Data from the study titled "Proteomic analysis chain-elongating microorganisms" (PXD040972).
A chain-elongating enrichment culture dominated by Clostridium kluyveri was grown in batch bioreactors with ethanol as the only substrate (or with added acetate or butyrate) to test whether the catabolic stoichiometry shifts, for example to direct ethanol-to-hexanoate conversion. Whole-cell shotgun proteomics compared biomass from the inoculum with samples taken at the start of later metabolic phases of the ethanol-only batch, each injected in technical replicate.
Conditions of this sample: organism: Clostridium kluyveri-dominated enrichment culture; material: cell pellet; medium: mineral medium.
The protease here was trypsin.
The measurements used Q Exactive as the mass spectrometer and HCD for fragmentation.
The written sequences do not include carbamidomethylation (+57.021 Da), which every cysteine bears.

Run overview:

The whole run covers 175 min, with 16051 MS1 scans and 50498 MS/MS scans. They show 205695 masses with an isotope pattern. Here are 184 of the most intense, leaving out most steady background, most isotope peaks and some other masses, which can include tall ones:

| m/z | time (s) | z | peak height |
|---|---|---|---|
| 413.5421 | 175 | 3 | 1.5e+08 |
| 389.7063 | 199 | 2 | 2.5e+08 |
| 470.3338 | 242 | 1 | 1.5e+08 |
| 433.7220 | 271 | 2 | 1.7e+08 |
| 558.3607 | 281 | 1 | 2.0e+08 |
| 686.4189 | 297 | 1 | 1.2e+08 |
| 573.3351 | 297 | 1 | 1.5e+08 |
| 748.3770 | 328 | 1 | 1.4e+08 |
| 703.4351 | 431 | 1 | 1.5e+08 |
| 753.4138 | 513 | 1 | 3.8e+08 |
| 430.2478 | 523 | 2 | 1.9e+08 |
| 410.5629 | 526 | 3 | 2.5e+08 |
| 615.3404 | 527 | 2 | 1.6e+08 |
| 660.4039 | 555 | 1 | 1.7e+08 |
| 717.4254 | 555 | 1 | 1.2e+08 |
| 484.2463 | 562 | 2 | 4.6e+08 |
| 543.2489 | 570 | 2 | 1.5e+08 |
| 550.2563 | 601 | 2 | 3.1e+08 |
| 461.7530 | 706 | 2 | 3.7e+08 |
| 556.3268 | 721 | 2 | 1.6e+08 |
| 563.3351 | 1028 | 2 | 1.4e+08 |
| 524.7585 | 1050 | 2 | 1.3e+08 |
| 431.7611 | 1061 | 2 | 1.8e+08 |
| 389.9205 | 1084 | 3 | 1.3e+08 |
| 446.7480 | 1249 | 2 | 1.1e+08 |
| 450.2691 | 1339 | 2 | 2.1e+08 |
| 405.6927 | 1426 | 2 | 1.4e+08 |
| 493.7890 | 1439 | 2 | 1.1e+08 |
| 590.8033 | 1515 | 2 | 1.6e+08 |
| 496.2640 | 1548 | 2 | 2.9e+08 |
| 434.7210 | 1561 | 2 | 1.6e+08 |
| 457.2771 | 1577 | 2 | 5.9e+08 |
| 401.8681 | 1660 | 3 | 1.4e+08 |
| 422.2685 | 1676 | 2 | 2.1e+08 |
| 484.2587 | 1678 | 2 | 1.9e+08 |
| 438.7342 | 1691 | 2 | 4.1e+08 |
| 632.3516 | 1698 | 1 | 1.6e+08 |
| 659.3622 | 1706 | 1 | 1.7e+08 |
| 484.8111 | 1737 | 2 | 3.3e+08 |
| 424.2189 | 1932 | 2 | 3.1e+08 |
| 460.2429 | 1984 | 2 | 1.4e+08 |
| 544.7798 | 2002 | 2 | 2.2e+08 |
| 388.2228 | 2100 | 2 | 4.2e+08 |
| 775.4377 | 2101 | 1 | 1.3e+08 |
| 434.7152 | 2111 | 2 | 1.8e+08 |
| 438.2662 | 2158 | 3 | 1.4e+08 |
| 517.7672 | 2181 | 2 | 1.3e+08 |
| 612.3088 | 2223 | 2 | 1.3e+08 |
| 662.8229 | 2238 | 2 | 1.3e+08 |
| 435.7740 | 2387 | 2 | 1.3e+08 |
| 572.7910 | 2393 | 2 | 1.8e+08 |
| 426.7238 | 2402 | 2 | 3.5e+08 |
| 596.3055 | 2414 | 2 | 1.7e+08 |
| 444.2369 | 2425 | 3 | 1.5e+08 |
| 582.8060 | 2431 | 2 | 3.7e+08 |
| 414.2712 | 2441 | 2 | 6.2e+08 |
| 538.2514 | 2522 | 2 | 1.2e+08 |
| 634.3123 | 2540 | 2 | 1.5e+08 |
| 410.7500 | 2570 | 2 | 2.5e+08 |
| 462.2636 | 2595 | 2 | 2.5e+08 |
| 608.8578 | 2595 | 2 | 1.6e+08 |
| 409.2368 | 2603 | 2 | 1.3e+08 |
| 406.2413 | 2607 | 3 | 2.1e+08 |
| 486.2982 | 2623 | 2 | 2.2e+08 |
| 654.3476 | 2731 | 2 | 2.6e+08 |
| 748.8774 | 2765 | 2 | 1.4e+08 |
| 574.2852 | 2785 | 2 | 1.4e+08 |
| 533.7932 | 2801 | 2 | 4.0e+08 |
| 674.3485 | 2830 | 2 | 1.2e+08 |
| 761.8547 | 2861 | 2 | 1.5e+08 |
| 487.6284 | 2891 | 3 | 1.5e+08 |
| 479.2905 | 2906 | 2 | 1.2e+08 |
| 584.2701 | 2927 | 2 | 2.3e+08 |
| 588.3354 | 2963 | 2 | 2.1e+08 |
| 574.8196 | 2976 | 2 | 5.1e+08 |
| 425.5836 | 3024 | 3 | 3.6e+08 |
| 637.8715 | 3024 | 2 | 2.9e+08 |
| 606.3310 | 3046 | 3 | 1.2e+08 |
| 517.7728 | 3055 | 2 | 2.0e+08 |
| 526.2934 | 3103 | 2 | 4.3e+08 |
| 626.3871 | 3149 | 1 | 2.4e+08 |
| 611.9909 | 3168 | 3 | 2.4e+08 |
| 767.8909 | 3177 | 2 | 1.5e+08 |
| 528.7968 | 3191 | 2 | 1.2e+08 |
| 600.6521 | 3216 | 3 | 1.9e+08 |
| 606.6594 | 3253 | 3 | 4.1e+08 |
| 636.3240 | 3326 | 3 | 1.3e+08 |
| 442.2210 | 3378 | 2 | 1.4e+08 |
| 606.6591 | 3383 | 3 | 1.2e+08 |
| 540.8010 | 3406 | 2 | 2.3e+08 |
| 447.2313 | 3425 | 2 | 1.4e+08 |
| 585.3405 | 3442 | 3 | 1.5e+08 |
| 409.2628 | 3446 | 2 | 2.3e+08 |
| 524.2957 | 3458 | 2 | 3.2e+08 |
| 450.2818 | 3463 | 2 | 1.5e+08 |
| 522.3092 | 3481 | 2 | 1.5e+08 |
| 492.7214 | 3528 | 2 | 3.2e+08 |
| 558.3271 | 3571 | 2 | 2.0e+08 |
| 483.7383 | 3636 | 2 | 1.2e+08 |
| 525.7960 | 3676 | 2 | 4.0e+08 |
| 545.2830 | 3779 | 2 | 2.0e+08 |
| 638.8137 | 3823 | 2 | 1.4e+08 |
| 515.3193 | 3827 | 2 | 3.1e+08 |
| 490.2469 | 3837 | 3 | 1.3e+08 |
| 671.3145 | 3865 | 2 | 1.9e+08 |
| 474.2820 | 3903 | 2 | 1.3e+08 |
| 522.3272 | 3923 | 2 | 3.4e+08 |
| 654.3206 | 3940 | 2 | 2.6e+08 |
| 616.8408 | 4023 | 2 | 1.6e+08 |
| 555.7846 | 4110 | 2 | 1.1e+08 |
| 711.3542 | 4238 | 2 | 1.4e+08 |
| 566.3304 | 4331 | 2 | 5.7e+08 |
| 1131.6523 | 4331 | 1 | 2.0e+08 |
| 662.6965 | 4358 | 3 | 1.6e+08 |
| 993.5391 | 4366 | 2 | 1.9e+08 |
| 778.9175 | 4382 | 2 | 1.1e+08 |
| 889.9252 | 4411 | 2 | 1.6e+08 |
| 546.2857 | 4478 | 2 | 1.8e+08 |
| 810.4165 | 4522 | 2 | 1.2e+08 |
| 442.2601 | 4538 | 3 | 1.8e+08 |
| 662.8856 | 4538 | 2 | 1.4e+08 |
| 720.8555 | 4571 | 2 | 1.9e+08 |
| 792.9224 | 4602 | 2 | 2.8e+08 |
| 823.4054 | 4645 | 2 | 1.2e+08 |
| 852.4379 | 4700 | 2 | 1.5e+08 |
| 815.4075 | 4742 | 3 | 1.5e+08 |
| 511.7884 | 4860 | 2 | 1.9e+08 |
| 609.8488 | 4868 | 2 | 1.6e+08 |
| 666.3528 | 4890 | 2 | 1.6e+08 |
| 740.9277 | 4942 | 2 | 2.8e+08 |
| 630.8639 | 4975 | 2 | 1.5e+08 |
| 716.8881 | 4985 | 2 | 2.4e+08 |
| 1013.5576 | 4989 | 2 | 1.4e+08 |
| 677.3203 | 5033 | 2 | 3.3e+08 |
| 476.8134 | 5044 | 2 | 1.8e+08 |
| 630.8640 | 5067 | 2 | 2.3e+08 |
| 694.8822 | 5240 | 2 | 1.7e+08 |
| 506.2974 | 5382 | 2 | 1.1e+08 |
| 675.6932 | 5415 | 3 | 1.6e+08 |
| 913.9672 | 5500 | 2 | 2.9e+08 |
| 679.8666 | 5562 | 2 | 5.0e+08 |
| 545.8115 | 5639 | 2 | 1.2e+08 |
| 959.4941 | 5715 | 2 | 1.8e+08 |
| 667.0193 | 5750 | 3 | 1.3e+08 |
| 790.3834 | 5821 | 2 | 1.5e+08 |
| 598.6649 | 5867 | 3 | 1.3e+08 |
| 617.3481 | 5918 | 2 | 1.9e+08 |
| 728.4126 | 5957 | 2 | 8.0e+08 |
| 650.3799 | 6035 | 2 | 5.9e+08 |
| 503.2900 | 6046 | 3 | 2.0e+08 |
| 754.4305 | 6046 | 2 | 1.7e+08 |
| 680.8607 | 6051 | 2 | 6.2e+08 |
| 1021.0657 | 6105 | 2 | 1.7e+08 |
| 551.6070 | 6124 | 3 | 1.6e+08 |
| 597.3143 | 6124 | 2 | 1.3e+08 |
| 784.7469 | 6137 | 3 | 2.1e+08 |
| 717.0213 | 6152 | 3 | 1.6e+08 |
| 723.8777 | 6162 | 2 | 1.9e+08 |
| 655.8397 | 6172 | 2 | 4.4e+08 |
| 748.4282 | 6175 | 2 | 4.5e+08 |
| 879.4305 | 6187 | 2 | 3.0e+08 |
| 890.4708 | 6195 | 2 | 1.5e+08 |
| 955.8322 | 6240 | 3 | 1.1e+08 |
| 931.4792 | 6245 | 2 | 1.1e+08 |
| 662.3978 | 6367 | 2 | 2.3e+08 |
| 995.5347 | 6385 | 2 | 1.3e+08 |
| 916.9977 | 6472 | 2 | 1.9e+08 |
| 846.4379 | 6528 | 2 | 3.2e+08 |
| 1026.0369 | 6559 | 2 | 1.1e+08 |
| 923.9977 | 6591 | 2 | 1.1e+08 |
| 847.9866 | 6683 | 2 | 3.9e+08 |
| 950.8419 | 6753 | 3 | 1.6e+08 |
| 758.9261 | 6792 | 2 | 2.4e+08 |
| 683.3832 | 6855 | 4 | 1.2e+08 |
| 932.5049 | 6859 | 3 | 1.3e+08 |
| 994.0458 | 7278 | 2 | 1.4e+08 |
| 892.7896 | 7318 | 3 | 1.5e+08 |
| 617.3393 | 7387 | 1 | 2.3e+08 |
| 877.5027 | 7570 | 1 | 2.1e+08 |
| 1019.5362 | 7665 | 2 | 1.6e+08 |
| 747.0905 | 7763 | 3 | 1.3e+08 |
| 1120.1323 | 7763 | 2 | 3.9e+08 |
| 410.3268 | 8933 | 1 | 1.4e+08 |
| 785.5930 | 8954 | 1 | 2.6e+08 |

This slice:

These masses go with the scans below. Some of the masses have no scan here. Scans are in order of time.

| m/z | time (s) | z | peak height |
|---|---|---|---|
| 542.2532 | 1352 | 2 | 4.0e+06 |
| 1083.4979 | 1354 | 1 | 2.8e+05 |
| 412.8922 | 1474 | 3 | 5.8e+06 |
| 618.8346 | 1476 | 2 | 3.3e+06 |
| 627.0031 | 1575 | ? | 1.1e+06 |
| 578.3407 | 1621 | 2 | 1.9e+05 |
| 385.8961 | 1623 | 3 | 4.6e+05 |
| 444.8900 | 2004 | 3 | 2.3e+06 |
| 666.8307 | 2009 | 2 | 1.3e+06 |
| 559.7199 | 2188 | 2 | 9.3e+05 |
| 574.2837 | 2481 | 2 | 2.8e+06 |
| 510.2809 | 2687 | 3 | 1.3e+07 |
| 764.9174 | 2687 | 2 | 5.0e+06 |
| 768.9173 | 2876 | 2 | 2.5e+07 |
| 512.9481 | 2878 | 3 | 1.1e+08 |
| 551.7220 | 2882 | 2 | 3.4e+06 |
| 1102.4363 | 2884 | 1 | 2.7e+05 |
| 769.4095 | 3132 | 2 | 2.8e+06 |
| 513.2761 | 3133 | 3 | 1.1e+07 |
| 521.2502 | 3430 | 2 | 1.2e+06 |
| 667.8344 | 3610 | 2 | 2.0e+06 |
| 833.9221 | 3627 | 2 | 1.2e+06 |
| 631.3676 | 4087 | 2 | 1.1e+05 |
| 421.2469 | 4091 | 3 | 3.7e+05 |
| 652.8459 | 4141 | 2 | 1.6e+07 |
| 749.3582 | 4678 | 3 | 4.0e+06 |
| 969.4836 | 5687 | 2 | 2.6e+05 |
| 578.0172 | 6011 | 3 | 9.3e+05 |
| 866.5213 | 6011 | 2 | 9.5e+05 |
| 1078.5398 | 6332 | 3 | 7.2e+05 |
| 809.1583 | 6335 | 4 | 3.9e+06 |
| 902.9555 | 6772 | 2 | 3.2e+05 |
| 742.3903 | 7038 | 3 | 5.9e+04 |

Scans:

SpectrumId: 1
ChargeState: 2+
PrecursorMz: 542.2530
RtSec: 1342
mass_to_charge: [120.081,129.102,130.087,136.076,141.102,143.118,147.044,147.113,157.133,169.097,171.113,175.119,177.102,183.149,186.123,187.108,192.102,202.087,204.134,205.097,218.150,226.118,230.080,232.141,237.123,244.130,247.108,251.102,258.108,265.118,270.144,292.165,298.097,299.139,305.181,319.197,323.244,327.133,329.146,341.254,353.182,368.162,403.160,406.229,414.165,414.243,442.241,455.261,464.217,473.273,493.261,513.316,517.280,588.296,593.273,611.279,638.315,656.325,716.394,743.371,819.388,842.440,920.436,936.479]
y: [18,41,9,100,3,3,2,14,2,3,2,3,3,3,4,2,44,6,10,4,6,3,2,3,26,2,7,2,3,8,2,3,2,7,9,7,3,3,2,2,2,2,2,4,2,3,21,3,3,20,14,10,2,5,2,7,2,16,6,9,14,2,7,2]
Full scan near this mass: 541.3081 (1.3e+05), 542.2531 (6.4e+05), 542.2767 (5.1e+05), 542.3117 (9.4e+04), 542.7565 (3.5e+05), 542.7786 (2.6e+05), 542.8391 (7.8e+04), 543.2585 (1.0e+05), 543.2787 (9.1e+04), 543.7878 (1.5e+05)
Candidates:
1) YTYYSSTAK (prob. 99%)
Marked peaks:
Y immonium	136.076
y1-H2O	129.102
a2	237.123
y6	656.325
y5	493.261
y1	147.113
y7	819.388
y1-NH3	130.087
b2	265.118
internal-YY-CO	299.139
y8	920.436
b2-H2O	247.108
y3	319.197
y2	218.150
y4	406.229
internal-YY	327.133
internal-YS	251.102
y6-H2O	638.315
internal-YYS	414.165

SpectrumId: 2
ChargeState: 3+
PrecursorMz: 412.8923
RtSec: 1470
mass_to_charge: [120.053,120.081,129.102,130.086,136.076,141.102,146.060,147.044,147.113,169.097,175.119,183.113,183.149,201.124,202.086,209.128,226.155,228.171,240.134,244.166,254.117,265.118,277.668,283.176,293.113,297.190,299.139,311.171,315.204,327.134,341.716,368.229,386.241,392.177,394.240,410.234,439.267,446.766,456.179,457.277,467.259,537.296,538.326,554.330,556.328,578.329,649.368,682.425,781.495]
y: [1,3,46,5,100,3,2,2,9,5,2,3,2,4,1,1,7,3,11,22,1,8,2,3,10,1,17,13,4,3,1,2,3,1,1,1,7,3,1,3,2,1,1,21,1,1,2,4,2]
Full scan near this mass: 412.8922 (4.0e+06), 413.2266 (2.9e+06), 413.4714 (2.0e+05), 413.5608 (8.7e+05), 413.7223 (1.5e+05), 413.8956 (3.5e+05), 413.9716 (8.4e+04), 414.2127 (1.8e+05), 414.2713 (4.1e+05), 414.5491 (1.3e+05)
Candidates:
1) YYEVKPAAAPK (prob. 99%)
Marked peaks:
Y immonium	136.076
y1-H2O	129.102
y2	244.166
y6	554.330
a2	299.139
internal-PAAA	311.171
internal-PAA	240.134
internal-YE	293.113
y1	147.113
internal-YE-CO	265.118
y2-H2O	226.155
internal-PA	169.097
y1-NH3	130.086
y3	315.204
y7	682.425
internal-PA-CO	141.102
y9-H2O²⁺	446.766
internal-VK	228.171
b2	327.134
y4	386.241
y5	457.277
y8	781.495
y6²⁺	277.668
y4-H2O	368.229
y7²⁺	341.716
b3	456.179
y3-H2O	297.190

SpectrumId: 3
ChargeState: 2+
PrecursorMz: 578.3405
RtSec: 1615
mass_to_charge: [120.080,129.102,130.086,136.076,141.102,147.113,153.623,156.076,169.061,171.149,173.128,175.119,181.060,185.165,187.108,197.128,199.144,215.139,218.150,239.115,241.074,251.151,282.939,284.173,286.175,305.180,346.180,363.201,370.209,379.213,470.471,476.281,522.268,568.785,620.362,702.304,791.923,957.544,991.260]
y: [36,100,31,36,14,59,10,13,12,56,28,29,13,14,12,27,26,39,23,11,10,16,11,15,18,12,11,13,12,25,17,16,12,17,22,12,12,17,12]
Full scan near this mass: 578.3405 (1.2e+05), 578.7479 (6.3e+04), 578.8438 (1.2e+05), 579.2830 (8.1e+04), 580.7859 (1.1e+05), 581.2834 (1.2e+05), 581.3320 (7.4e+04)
Candidates:
1) VVSIHTTISAK (prob. 99%)
Marked peaks:
y1-H2O	129.102
y1	147.113
a2	171.149
y1-NH3	130.086
b2	199.144
y7²⁺	379.213
y2	218.150
y6	620.362
b3	286.175
y9	957.544
y3	305.180
y7-H2O²⁺	370.209

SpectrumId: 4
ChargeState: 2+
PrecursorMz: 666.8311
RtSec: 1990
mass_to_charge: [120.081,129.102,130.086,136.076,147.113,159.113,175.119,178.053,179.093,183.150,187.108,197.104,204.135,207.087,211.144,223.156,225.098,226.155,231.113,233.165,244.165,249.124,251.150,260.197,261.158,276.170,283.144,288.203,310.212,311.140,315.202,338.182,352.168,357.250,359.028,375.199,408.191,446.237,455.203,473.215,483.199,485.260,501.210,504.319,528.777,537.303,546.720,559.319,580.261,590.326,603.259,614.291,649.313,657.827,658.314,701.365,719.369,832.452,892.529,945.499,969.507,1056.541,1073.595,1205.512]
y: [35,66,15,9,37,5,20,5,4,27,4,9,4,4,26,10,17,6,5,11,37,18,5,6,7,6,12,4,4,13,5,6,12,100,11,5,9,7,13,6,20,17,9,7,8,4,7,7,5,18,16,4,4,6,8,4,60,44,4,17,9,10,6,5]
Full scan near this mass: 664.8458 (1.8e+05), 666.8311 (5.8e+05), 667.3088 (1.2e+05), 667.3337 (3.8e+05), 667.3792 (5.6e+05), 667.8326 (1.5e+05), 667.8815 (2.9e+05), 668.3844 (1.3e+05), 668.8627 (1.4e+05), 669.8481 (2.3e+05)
Candidates:
1) EFSHIESNTIR (prob. 99%)
Marked peaks:
y6	719.369
y7	832.452
F immonium	120.081
y1	175.119
b4-H2O	483.199
y5	590.326
a2	249.124
y8²⁺	485.260
y9	1056.541
y8	969.507
b4	501.210
y9²⁺	528.777
prec-NH3²⁺	658.314
a4	473.215
prec-H2O²⁺	657.827
internal-SHI	338.182
b5	614.291
y6-H2O	701.365
y2	288.203

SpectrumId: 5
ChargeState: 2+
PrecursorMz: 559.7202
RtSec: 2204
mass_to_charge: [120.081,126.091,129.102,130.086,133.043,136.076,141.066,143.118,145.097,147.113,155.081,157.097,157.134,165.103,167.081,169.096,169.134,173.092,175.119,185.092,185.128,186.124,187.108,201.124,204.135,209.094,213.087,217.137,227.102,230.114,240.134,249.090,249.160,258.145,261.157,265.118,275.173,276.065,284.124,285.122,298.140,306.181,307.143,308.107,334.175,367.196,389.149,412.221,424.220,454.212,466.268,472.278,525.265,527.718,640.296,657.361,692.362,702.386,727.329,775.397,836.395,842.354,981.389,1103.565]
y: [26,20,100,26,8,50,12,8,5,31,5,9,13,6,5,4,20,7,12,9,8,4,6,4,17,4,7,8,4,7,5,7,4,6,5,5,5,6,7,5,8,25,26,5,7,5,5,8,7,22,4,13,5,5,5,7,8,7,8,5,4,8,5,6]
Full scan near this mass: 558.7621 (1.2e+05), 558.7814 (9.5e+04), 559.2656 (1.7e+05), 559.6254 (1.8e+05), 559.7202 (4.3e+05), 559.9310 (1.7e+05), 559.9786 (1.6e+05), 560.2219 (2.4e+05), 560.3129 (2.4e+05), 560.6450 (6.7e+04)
Candidates:
1) M(ox)EDCIFCK (prob. 99%)
Marked peaks:
y1-H2O	129.102
y1	147.113
F immonium	120.081
y1-NH3	130.086
y2	307.143
y3	454.212
C(cam) immonium	133.043
y6	842.354
y5	727.329
b2-CH4SO	213.087
a2	249.090
internal-DCI	389.149
prec-CH4SO²⁺	527.718

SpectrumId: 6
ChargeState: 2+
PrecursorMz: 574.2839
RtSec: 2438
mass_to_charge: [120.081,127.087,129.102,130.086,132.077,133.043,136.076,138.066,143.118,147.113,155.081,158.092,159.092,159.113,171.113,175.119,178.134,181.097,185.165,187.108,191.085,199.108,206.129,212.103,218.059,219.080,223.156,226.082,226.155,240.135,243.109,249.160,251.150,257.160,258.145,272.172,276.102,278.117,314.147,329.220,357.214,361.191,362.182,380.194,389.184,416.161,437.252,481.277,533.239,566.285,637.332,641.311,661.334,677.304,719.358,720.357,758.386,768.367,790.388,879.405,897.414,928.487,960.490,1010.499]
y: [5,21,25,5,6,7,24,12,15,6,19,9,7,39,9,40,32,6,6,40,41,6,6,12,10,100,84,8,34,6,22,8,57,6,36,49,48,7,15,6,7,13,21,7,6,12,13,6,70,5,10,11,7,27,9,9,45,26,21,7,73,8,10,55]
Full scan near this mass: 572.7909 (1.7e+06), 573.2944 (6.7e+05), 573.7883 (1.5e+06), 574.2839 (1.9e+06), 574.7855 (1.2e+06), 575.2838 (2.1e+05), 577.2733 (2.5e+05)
Candidates:
1) HLEMAEYVR (prob. 99%)
Marked peaks:
a2	223.156
y7	897.414
b2	251.150
y8	1010.499
y1	175.119
y6	768.367
Y immonium	136.076
b3-H2O	362.182
y3	437.252
y5	637.332
y1-NH3	158.092
y7-H2O	879.405
b3	380.194
y2-NH3	257.160

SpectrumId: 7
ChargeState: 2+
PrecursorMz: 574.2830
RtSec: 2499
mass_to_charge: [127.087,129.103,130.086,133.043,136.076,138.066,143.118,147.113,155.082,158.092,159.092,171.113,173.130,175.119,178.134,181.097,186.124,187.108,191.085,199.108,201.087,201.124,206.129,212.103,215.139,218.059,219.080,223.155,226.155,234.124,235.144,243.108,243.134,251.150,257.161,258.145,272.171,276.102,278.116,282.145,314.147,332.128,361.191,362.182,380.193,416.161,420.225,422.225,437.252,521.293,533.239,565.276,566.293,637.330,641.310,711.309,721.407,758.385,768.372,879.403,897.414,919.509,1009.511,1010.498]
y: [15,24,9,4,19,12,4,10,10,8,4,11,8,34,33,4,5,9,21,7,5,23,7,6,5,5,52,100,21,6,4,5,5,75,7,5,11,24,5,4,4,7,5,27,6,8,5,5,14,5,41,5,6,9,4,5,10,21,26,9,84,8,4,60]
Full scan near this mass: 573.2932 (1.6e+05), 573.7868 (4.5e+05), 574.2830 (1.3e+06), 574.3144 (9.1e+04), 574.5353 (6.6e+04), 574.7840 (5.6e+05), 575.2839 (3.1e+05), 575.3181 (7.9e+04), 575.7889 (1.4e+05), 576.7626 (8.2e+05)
The same precursor as scan 6. Recurring here: scan 6's b2, b3, y1, y3, y5, y6, y7 and y8.
Candidates:
1) HLEMAEYVR (prob. 99%)
Marked peaks:
a2	223.155
y7	897.414
b2	251.150
y8	1010.498
y1	175.119
b3-H2O	362.182
y6	768.372
Y immonium	136.076
y3	437.252
y7-H2O	879.403
y5	637.330
y1-NH3	158.092
y2-NH3	257.161
internal-EMA	332.128
b3	380.193
y4	566.293
internal-AE	201.087
internal-LE	243.134
internal-LE-CO	215.139
prec-H2O²⁺	565.276
b6	711.309
y3-NH3	420.225

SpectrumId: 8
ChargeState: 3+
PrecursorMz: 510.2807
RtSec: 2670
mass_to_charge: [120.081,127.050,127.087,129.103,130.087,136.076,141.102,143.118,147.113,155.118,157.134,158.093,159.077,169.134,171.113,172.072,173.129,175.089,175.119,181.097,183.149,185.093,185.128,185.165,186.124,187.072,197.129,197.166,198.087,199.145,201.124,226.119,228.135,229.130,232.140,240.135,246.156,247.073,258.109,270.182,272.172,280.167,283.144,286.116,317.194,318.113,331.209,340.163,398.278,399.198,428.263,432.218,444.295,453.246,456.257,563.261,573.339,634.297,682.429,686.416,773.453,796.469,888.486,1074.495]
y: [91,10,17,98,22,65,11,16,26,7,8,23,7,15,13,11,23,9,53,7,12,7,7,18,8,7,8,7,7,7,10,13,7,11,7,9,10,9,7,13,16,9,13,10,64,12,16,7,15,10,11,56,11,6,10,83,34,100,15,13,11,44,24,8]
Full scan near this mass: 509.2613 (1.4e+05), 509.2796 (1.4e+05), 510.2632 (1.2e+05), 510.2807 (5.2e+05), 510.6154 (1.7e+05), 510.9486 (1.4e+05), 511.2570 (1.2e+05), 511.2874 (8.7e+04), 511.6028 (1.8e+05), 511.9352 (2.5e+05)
Candidates:
1) KVAVIGGGNVAMDAAR (prob. 99%)
Marked peaks:
y6	634.297
y5	563.261
y3	317.194
y4	432.218
y1	175.119
b9	796.469
y1-NH3	158.093
b4	398.278
b8	682.429
internal-VAV	270.182
internal-AMD	318.113
b3-H2O²⁺	141.102
y2-NH3	229.130
internal-GGG	172.072
y2	246.156
internal-GGGN	286.116
internal-DAA	258.109
internal-IGG	228.135

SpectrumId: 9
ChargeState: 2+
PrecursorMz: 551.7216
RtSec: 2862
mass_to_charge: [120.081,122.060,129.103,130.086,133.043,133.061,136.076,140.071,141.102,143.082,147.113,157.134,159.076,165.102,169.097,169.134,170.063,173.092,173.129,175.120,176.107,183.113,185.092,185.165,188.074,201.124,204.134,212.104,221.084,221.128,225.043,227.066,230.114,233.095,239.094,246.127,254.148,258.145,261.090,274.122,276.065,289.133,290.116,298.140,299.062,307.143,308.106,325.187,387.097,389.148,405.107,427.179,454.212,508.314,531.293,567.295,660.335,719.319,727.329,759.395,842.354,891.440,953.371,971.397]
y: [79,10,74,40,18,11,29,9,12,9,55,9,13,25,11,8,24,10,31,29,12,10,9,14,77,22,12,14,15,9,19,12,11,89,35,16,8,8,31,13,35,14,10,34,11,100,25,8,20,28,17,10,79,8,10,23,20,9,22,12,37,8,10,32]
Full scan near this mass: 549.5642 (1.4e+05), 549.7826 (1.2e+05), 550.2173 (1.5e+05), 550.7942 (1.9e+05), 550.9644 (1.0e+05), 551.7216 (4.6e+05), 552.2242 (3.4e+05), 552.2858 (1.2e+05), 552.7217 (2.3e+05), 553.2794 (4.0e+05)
Against scan 5, the neutral mass is about 16.00 Da lighter. Shared peaks include that scan's y1, y2, y3, y5 and y6.
Candidates:
1) MEDCIFCK (prob. 99%)
Marked peaks:
y2	307.143
a2	233.095
y3	454.212
F immonium	120.081
y1-H2O	129.103
y1	147.113
y1-NH3	130.086
y6	842.354
y7	971.397
b2	261.090
internal-DCI	389.148
y4	567.295
y5	727.329
internal-EDC-H2O	387.097
C(cam) immonium	133.043
internal-EDC	405.107
y2-H2O	289.133
y2-NH3	290.116

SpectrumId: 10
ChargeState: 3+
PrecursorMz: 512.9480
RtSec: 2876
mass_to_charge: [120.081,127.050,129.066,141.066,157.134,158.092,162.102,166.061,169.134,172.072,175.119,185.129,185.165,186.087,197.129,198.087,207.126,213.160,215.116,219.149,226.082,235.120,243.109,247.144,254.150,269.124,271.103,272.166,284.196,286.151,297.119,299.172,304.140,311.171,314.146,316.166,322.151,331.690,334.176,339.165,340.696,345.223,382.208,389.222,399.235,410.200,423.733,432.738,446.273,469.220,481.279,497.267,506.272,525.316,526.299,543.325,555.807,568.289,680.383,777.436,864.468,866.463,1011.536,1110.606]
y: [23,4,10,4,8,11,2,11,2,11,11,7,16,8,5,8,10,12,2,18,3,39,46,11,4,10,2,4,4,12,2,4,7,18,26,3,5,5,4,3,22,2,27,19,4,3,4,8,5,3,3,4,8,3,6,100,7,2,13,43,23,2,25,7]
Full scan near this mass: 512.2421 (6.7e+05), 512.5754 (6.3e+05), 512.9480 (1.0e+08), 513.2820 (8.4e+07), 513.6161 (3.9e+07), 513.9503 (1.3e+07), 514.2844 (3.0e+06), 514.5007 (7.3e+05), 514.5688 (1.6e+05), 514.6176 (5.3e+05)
Candidates:
1) AGNAIVFSPHPTAVR (prob. 99%)
Marked peaks:
y5	543.325
b3	243.109
y7	777.436
internal-PH	235.120
b4	314.146
y9	1011.536
y8	864.468
F immonium	120.081
y6²⁺	340.696
y7²⁺	389.222
internal-VF-CO	219.149
internal-IV-CO	185.165
y6	680.383
a4	286.151
internal-IV	213.160
internal-GN	172.072
y1	175.119
internal-VF	247.144
y1-NH3	158.092
b2	129.066
internal-PH-CO	207.126
y9²⁺	506.272
internal-AI-CO	157.134
internal-NA	186.087
y8²⁺	432.738
internal-AI	185.129
y10	1110.606
y10²⁺	555.807
internal-SPH-H2O	304.140
b6	526.299
y4	446.273
internal-SPH	322.151
y6-H2O²⁺	331.690
internal-NAI	299.172
y9-H2O²⁺	497.267
internal-VFS	334.176
y8-H2O²⁺	423.733
y5²⁺	272.166
internal-AIV	284.196
b3-NH3	226.082
internal-FSPH	469.220
y5-H2O	525.316
b5-NH3	410.200
internal-VFS-H2O	316.166
b4-NH3	297.119
a3	215.116
y3	345.223

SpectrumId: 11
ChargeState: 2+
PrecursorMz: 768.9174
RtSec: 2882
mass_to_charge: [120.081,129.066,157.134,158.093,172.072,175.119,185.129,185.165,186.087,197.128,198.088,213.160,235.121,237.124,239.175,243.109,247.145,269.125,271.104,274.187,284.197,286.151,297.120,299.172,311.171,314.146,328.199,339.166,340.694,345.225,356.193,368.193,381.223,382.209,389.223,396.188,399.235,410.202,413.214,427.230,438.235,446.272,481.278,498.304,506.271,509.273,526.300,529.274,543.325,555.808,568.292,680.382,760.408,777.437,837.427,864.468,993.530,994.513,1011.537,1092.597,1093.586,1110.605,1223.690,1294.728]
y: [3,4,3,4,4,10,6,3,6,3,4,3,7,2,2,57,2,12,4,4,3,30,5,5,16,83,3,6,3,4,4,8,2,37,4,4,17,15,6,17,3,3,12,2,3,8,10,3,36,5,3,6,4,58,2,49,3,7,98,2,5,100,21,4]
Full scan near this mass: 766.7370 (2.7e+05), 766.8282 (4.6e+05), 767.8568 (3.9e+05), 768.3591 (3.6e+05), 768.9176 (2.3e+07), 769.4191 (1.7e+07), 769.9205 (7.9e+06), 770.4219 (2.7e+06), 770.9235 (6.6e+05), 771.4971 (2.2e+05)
Same neutral mass as scan 10, in a different charge state and at about the same time. Recurring here: that scan's y6, y7, y7²⁺, y8, y9, y9²⁺, y10 and y10²⁺.
Candidates:
1) AGNAIVFSPHPTAVR (prob. 99%)
Marked peaks:
y10	1110.605
y9	1011.537
b4	314.146
y7	777.437
b3	243.109
y8	864.468
y5	543.325
a4	286.151
y11	1223.690
a5	399.235
b5	427.230
b5-NH3	410.202
y1	175.119
b6	526.300
b6-NH3	509.273
b10	994.513
internal-PH	235.121
internal-NA	186.087
y6	680.382
internal-AI	185.129
internal-NAI	299.172
b4-NH3	297.120
y10-NH3	1093.586
y10²⁺	555.808
b2	129.066
internal-GNAI	356.193
internal-GN	172.072
y1-NH3	158.093
y7²⁺	389.223
y2	274.187
y3	345.225
y12	1294.728
y9-H2O	993.530
internal-AI-CO	157.134
internal-IV	213.160
internal-AIV	284.197
internal-IV-CO	185.165
y9²⁺	506.271
y3-NH3	328.199
F immonium	120.081
y4	446.272
y10-H2O	1092.597
a6	498.304
internal-VF	247.145

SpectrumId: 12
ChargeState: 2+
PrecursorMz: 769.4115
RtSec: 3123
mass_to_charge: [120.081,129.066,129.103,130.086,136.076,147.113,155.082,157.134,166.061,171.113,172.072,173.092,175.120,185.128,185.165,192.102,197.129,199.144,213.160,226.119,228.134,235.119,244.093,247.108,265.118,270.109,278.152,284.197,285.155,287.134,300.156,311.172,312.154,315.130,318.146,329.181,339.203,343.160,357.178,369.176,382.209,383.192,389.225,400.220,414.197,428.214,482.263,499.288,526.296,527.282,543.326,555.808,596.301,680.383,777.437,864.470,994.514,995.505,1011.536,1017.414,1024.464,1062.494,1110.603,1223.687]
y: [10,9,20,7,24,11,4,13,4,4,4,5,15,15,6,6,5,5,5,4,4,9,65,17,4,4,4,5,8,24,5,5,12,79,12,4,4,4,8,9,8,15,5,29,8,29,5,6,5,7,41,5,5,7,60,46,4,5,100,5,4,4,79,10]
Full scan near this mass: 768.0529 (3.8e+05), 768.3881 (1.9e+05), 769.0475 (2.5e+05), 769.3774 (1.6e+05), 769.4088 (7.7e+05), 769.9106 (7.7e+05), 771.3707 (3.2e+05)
Compared with scan 10, this peptide measures about 0.99 Da heavier. The peaks in common include scan 10's y5, y6, y7, y7²⁺, y8, y9, y10 and y10²⁺. Moved by the same mass: that scan's b3 to 244.093, b4 to 315.130, b6 to 527.282.
Candidates:
1) AGN(deam)AIVFSPHPTAVR (prob. 98%)
Marked peaks:
y9	1011.536
b4	315.130
y10	1110.603
b3	244.093
y7	777.437
y8	864.470
y5	543.326
a5	400.220
b5	428.214
a4	287.134
internal-AI	185.128
y1	175.120
internal-AI-CO	157.134
F immonium	120.081
y11	1223.687
internal-PH	235.119
b2	129.066
internal-GN(deam)AI	357.178
y6	680.383
b6	527.282
a6	499.288
internal-IV-CO	185.165
y5-NH3	526.296
internal-IV	213.160
y7²⁺	389.225
internal-AIV	284.197
internal-TA	173.092
y10²⁺	555.808
internal-N(deam)AI	300.156
y9-NH3	994.514
internal-AV	171.113
internal-TA-H2O	155.082

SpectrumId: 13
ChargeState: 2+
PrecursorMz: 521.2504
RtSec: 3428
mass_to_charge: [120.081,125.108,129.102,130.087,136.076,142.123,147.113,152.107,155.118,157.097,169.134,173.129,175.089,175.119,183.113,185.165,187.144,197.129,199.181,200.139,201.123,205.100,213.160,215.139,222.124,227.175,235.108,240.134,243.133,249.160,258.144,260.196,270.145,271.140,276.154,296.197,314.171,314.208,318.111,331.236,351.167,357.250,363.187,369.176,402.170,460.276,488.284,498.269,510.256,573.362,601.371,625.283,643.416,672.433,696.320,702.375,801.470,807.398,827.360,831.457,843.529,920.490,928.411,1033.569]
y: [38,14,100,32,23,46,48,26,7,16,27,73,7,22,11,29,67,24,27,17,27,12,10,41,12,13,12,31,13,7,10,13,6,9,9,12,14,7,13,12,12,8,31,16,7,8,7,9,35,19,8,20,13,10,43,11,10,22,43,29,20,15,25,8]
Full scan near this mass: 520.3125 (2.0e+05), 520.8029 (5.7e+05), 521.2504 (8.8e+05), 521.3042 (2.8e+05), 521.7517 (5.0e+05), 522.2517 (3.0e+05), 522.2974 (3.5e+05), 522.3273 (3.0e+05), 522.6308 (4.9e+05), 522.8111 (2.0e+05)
Candidates:
1) LTMADFSEK (prob. 99%)
Marked peaks:
y1-H2O	129.102
a2	187.144
y1	147.113
y6	696.320
y7	827.360
b2	215.139
F immonium	120.081
y4	510.256
y1-NH3	130.087
y3	363.187
y8	928.411
b2-H2O	197.129
y5	625.283
internal-MAD	318.111
y2-H2O	258.144
y2	276.154

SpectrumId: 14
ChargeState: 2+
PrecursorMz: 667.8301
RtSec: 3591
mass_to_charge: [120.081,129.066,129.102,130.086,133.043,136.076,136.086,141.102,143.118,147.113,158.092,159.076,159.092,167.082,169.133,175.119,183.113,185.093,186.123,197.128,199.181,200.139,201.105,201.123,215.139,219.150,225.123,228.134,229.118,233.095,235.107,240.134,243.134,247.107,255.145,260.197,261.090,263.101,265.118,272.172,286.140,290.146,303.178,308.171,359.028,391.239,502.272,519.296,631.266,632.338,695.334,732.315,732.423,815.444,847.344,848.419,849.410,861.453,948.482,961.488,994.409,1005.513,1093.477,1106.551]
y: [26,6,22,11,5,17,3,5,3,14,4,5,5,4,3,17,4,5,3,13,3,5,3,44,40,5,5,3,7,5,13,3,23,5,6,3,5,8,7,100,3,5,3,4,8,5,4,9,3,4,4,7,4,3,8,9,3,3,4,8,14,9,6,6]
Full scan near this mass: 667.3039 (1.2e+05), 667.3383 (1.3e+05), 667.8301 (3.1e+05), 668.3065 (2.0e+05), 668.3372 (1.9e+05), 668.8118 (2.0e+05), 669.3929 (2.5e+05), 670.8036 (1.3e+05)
Candidates:
1) DITGSENVQMLK (prob. 90%)
Marked peaks:
a2	201.123
y1-H2O	129.102
y1	147.113
y1-NH3	130.086
y9	1005.513
y4	519.296
b2	229.118
y10	1106.551
y3	391.239
y4-NH3	502.272
y8	948.482
y2	260.197
y7	861.453

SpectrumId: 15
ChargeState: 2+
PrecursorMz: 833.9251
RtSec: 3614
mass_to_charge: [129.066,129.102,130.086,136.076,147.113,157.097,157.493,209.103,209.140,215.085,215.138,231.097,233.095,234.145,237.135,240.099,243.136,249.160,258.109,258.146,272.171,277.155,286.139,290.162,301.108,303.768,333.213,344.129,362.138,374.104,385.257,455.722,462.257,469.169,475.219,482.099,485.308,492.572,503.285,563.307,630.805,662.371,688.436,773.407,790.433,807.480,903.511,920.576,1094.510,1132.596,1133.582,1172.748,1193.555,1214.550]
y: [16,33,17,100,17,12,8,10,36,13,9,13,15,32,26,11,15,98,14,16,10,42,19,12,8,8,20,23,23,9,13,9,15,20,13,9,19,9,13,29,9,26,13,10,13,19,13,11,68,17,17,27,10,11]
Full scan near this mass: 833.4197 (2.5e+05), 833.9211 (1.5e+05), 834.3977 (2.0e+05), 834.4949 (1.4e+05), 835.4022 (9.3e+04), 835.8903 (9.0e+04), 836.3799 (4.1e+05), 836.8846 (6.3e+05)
Candidates:
1) YLEQNDIQVTEVSK picked at isotope +1 (prob. 98%)
Marked peaks:
Y immonium	136.076
a2	249.160
b2	277.155
y1-H2O	129.102
y2	234.145
y5	563.307
y6	662.371
y3	333.213
y10	1132.596
y1-NH3	130.086
y1	147.113
internal-LE	243.136
y4	462.257
internal-EQ	258.109
y7	790.433
internal-TE	231.097
y8	903.511
internal-EQ-H2O	240.099
y7-NH3	773.407
internal-LE-CO	215.138

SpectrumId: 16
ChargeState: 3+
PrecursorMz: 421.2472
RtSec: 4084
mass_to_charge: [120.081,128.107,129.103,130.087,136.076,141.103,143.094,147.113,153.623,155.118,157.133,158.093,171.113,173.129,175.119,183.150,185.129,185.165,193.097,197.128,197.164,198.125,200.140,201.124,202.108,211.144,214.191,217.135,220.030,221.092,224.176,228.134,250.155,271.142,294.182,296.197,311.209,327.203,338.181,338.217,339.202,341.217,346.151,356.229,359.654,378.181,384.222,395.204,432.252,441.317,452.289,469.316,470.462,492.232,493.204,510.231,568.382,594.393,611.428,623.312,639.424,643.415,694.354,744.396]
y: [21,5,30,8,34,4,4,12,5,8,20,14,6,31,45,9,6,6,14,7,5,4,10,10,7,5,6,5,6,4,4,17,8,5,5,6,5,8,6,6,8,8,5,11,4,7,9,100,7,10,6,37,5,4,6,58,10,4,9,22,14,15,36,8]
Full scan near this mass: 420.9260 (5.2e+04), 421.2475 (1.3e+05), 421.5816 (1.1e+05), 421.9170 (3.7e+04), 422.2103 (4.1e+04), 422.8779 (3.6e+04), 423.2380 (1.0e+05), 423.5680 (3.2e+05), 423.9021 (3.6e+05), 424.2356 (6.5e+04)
Candidates:
1) KLNLVALDGYR (prob. 99%)
Marked peaks:
y3	395.204
y4	510.231
y1	175.119
b4	469.316
y6	694.354
Y immonium	136.076
y5	623.312
internal-AL-CO	157.133
internal-LN	228.134
y1-NH3	158.093
b6	639.424
internal-GY-CO	193.097
b3	356.229
b5	568.382
a4	441.317
internal-LN-CO	200.140
a6	611.428
internal-NLV	327.203
b3-NH3	339.202
internal-LNL	341.217
y3-NH3	378.181
y4-NH3	493.204
a2	214.191
internal-VA	171.113
b4-NH3	452.289
b3-H2O	338.217
y2	338.181
internal-AL	185.129
b6-H2O²⁺	311.209
b2-H2O	224.176
internal-GY	221.092

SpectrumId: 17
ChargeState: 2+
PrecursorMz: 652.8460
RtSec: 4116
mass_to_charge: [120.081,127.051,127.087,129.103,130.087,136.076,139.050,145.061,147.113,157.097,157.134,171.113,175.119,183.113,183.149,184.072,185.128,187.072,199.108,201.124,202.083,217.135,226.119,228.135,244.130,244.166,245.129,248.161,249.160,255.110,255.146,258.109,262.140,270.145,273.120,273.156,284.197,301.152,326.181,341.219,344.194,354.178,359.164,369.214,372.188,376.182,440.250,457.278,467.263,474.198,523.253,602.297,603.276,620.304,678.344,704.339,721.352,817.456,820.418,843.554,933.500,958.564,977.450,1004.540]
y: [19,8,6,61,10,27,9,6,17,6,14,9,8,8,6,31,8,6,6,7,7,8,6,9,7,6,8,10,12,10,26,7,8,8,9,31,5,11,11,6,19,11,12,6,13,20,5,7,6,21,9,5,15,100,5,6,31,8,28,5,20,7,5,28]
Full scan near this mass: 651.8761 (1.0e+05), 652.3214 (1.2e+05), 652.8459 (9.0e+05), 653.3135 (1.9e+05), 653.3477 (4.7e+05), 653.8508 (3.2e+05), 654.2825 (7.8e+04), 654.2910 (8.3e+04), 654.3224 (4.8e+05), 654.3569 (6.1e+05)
Candidates:
1) GSGVAIVTPFNDK (prob. 99%)
Marked peaks:
y5	620.304
y1-H2O	129.103
b3-H2O	184.072
a4	273.156
y6	721.352
y7	820.418
y9	1004.540
internal-PFND	474.198
y3	376.182
y8	933.500
F immonium	120.081
a5	344.194
y1	147.113
y5-NH3	603.276
internal-AI-CO	157.134
b5	372.188
b5-H2O	354.178
b4	301.152
y1-NH3	130.087
internal-GVA	228.135
internal-VA	171.113
y4	523.253
internal-PF	245.129
y2	262.140
internal-AI	185.128
internal-PF-CO	217.135
internal-VT-H2O	183.113
b2-H2O	127.051
y2-H2O	244.130
internal-VT	201.124
b3	202.083
internal-GV	157.097
internal-TP	199.108
internal-GVAI	341.219
b2	145.061
y8²⁺	467.263
y5-H2O	602.297
internal-VAI	284.197

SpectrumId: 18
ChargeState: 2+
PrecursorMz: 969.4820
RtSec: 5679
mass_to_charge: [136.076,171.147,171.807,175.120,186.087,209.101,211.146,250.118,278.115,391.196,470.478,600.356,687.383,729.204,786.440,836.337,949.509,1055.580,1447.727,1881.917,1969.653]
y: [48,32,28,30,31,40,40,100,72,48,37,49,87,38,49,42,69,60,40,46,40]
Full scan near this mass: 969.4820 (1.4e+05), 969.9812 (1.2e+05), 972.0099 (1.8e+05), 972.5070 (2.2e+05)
Candidates:
1) NYLTGPDDIYVSPSQIR (prob. 90%)
Marked peaks:
a2	250.118
y6	687.383
b2	278.115
y8	949.509
y7	786.440
y5	600.356
Y immonium	136.076
b3	391.196
y1	175.120

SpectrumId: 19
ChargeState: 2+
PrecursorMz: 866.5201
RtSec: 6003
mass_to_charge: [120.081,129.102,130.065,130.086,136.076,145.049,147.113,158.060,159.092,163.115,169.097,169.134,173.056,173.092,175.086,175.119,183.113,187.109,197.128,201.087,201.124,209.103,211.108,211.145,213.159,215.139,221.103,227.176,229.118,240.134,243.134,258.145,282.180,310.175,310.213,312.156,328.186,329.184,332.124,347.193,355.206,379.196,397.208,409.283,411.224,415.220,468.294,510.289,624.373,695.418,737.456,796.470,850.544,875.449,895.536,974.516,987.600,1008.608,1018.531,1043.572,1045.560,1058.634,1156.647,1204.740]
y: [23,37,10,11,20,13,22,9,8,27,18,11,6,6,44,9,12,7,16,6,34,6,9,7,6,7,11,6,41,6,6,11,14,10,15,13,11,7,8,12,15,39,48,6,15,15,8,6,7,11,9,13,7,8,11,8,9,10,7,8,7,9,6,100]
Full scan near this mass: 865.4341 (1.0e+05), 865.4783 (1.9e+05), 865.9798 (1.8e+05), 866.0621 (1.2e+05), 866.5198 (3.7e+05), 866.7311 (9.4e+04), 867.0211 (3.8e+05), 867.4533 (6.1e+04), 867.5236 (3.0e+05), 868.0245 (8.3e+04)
Candidates:
1) EVVSIPVIVTGGIIHAK (prob. 99%)
Marked peaks:
y12	1204.740
b4-H2O	397.208
b2	229.118
y1-H2O	129.102
a2	201.124
y1	147.113
b4	415.220
internal-IPV	310.213
y3	355.206
y8	796.470
y7	695.418
y9	895.536
y1-NH3	130.086
b3	328.186
internal-VTG	258.145
y10	1008.608
b3-H2O	310.175
b2-H2O	211.108
y4	468.294
internal-TGGI	329.184
internal-PVIV	409.283
internal-VTG-H2O	240.134
b5-H2O	510.289

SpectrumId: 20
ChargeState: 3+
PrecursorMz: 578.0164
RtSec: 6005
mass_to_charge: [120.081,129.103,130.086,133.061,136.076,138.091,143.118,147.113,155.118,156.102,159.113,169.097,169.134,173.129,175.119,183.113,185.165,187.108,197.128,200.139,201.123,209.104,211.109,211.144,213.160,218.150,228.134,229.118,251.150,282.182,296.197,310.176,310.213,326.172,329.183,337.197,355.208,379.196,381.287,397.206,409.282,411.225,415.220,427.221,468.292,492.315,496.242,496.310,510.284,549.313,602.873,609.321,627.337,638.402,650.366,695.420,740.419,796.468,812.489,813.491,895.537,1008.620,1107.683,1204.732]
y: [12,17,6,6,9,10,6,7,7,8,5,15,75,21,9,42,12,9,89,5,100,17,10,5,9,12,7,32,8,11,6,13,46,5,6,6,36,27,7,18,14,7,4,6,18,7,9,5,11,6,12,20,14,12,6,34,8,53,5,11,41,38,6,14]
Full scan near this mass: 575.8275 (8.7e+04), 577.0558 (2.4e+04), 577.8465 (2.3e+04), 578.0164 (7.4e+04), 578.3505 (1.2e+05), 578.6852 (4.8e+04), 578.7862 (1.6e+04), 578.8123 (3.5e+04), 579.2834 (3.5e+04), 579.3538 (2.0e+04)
Same neutral mass as scan 19, at another charge and at about the same time. Recurring here: that scan's y1, y3, y4, y7, y8, y9, y10 and y12.
Candidates:
1) EVVSIPVIVTGGIIHAK (prob. 99%)
Marked peaks:
a2	201.123
internal-PV	197.128
internal-PV-CO	169.134
y8	796.468
internal-IPV	310.213
y9	895.537
y10	1008.620
y3	355.208
y7	695.420
b2	229.118
b4-H2O	397.206
y4	468.292
y1-H2O	129.103
internal-HA	209.104
internal-VS-H2O	169.097
internal-PVIV	409.282
y12	1204.732
b3-H2O	310.176
y2	218.150
internal-VI-CO	185.165
y6	638.402
y12²⁺	602.873
b2-H2O	211.109
internal-VS	187.108
internal-VI	213.160
internal-IH	251.150
internal-GGI	228.134
y1	147.113
y11	1107.683
y3-H2O	337.197
internal-TGGI	329.183
y1-NH3	130.086
internal-VS-CO	159.113
y2-H2O	200.139
internal-IP	211.144
b4	415.220

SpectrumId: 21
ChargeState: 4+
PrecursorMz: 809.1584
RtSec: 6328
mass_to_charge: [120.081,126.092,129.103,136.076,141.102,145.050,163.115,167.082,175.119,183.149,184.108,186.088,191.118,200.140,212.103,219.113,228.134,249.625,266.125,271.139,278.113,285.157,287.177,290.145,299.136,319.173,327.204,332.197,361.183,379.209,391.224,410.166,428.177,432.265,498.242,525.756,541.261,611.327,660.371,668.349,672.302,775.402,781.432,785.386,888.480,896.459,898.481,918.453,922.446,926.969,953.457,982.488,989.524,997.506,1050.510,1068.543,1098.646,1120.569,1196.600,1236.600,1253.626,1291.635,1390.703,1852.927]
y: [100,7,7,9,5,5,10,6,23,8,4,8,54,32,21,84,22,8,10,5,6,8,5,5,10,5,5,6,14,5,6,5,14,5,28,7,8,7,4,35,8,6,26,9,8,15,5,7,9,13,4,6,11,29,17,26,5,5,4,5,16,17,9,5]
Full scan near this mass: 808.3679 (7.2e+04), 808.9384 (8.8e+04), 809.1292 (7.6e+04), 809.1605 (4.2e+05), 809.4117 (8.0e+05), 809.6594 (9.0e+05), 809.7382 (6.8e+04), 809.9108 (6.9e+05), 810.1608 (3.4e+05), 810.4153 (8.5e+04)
Candidates:
1) FALPNSEIMIHQPLGGFQGQATDIGIHADR (prob. 99%)
Marked peaks:
F immonium	120.081
b2	219.113
a2	191.118
y6	668.349
y9	997.506
y4	498.242
y7	781.432
y10	1068.543
y1	175.119
internal-LGG	228.134
internal-PN	212.103
b11	1253.626
y8	896.459
y3	361.183
internal-PNSE	428.177
b17²⁺	926.969
internal-HQ	266.125
internal-PNS	299.136
internal-PNSEIM	672.302
y4²⁺	249.625
internal-PNSEI	541.261
internal-QG	186.088
b17-NH3²⁺	918.453
y5	611.327
b3	332.197
b18-NH3²⁺	982.488
b17	1852.927
y2	290.145
internal-IHQ	379.209
b11-NH3	1236.600
internal-PN-CO	184.108
y11	1196.600

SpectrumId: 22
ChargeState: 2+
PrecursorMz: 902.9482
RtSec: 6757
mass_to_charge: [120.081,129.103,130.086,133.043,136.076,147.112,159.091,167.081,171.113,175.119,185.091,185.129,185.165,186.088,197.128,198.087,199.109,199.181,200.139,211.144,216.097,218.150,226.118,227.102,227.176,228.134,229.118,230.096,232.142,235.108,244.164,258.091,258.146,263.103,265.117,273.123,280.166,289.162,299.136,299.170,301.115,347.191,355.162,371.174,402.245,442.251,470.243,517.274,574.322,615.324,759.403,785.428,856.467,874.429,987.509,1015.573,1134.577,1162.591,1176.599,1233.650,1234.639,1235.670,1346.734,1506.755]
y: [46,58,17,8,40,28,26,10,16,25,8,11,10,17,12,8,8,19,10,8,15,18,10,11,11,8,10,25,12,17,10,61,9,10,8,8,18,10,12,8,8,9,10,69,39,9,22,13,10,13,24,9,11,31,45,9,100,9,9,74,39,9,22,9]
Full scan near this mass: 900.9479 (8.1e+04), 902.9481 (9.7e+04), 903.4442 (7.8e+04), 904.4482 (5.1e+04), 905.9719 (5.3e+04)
Candidates:
1) NSPCIVFIDEIDAVGR (prob. 99%)
Marked peaks:
y10	1134.577
y11	1233.650
internal-PCI	371.174
F immonium	120.081
y9	987.509
y4	402.245
y8	874.429
y1	175.119
y7	759.403
y12	1346.734
internal-PCIV	470.243
y5	517.274
y2	232.142
b3	299.136
y13	1506.755
internal-AVG	228.134
C(cam) immonium	133.043

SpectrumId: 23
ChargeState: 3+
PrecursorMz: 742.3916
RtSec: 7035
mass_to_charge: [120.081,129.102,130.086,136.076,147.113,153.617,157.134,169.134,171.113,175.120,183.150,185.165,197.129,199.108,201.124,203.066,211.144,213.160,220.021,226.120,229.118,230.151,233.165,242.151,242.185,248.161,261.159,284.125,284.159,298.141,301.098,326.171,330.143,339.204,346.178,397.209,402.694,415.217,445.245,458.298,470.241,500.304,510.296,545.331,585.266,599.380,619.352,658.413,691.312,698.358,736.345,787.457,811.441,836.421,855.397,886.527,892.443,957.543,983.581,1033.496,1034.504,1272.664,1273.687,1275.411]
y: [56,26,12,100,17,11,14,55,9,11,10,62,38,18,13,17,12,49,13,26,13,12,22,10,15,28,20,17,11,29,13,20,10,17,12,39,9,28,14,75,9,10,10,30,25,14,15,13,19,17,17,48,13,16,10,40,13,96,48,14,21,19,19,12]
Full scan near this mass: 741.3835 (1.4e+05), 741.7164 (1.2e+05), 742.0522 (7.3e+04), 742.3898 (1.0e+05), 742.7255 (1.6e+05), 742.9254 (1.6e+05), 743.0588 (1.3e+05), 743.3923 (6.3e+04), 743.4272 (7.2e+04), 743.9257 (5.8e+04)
Candidates:
1) FIQPTFVMDYPVEISPLTK (prob. 99%)
Marked peaks:
Y immonium	136.076
y4	458.298
F immonium	120.081
y7	787.457
y9	983.581
y8	886.527
y5	545.331
y2	248.161
y1-H2O	129.102
a2	233.165
b2	261.159
internal-PVE	326.171
internal-PTFVMD	691.312
y1	147.113
internal-IQP	339.204
internal-PTFV	445.245
y6	658.413
y1-NH3	130.086
internal-PTF	346.178
y2-H2O	230.151

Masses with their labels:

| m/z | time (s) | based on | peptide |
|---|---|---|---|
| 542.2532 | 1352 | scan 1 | YTYYSSTAK |
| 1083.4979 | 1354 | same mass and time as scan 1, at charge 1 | YTYYSSTAK |
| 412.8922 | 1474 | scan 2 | YYEVKPAAAPK |
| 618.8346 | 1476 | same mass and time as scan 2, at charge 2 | YYEVKPAAAPK |
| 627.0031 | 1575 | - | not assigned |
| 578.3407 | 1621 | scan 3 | VVSIHTTISAK |
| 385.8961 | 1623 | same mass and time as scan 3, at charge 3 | VVSIHTTISAK |
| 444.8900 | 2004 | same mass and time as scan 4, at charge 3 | EFSHIESNTIR |
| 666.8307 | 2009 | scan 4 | EFSHIESNTIR |
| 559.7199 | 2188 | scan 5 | M(ox)EDCIFCK |
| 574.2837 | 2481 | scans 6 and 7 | HLEMAEYVR |
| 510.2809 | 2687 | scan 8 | KVAVIGGGNVAMDAAR |
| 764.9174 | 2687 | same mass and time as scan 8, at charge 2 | KVAVIGGGNVAMDAAR |
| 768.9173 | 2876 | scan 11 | AGNAIVFSPHPTAVR |
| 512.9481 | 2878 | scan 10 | AGNAIVFSPHPTAVR |
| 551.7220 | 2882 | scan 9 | MEDCIFCK |
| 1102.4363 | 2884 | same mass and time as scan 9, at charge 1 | MEDCIFCK |
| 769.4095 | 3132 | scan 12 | AGN(deam)AIVFSPHPTAVR |
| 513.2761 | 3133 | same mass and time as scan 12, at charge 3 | AGN(deam)AIVFSPHPTAVR |
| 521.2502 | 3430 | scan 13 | LTMADFSEK |
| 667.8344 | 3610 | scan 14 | DITGSENVQMLK |
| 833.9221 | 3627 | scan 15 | YLEQNDIQVTEVSK picked at isotope +1 |
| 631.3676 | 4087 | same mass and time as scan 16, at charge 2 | KLNLVALDGYR |
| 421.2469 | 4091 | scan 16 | KLNLVALDGYR |
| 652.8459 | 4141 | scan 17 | GSGVAIVTPFNDK |
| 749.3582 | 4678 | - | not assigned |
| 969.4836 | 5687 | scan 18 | NYLTGPDDIYVSPSQIR |
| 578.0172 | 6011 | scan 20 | EVVSIPVIVTGGIIHAK |
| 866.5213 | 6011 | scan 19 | EVVSIPVIVTGGIIHAK |
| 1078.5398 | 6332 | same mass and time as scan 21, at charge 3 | FALPNSEIMIHQPLGGFQGQATDIGIHADR |
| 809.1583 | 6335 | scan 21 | FALPNSEIMIHQPLGGFQGQATDIGIHADR |
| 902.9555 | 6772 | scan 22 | NSPCIVFIDEIDAVGR |
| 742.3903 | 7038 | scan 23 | FIQPTFVMDYPVEISPLTK |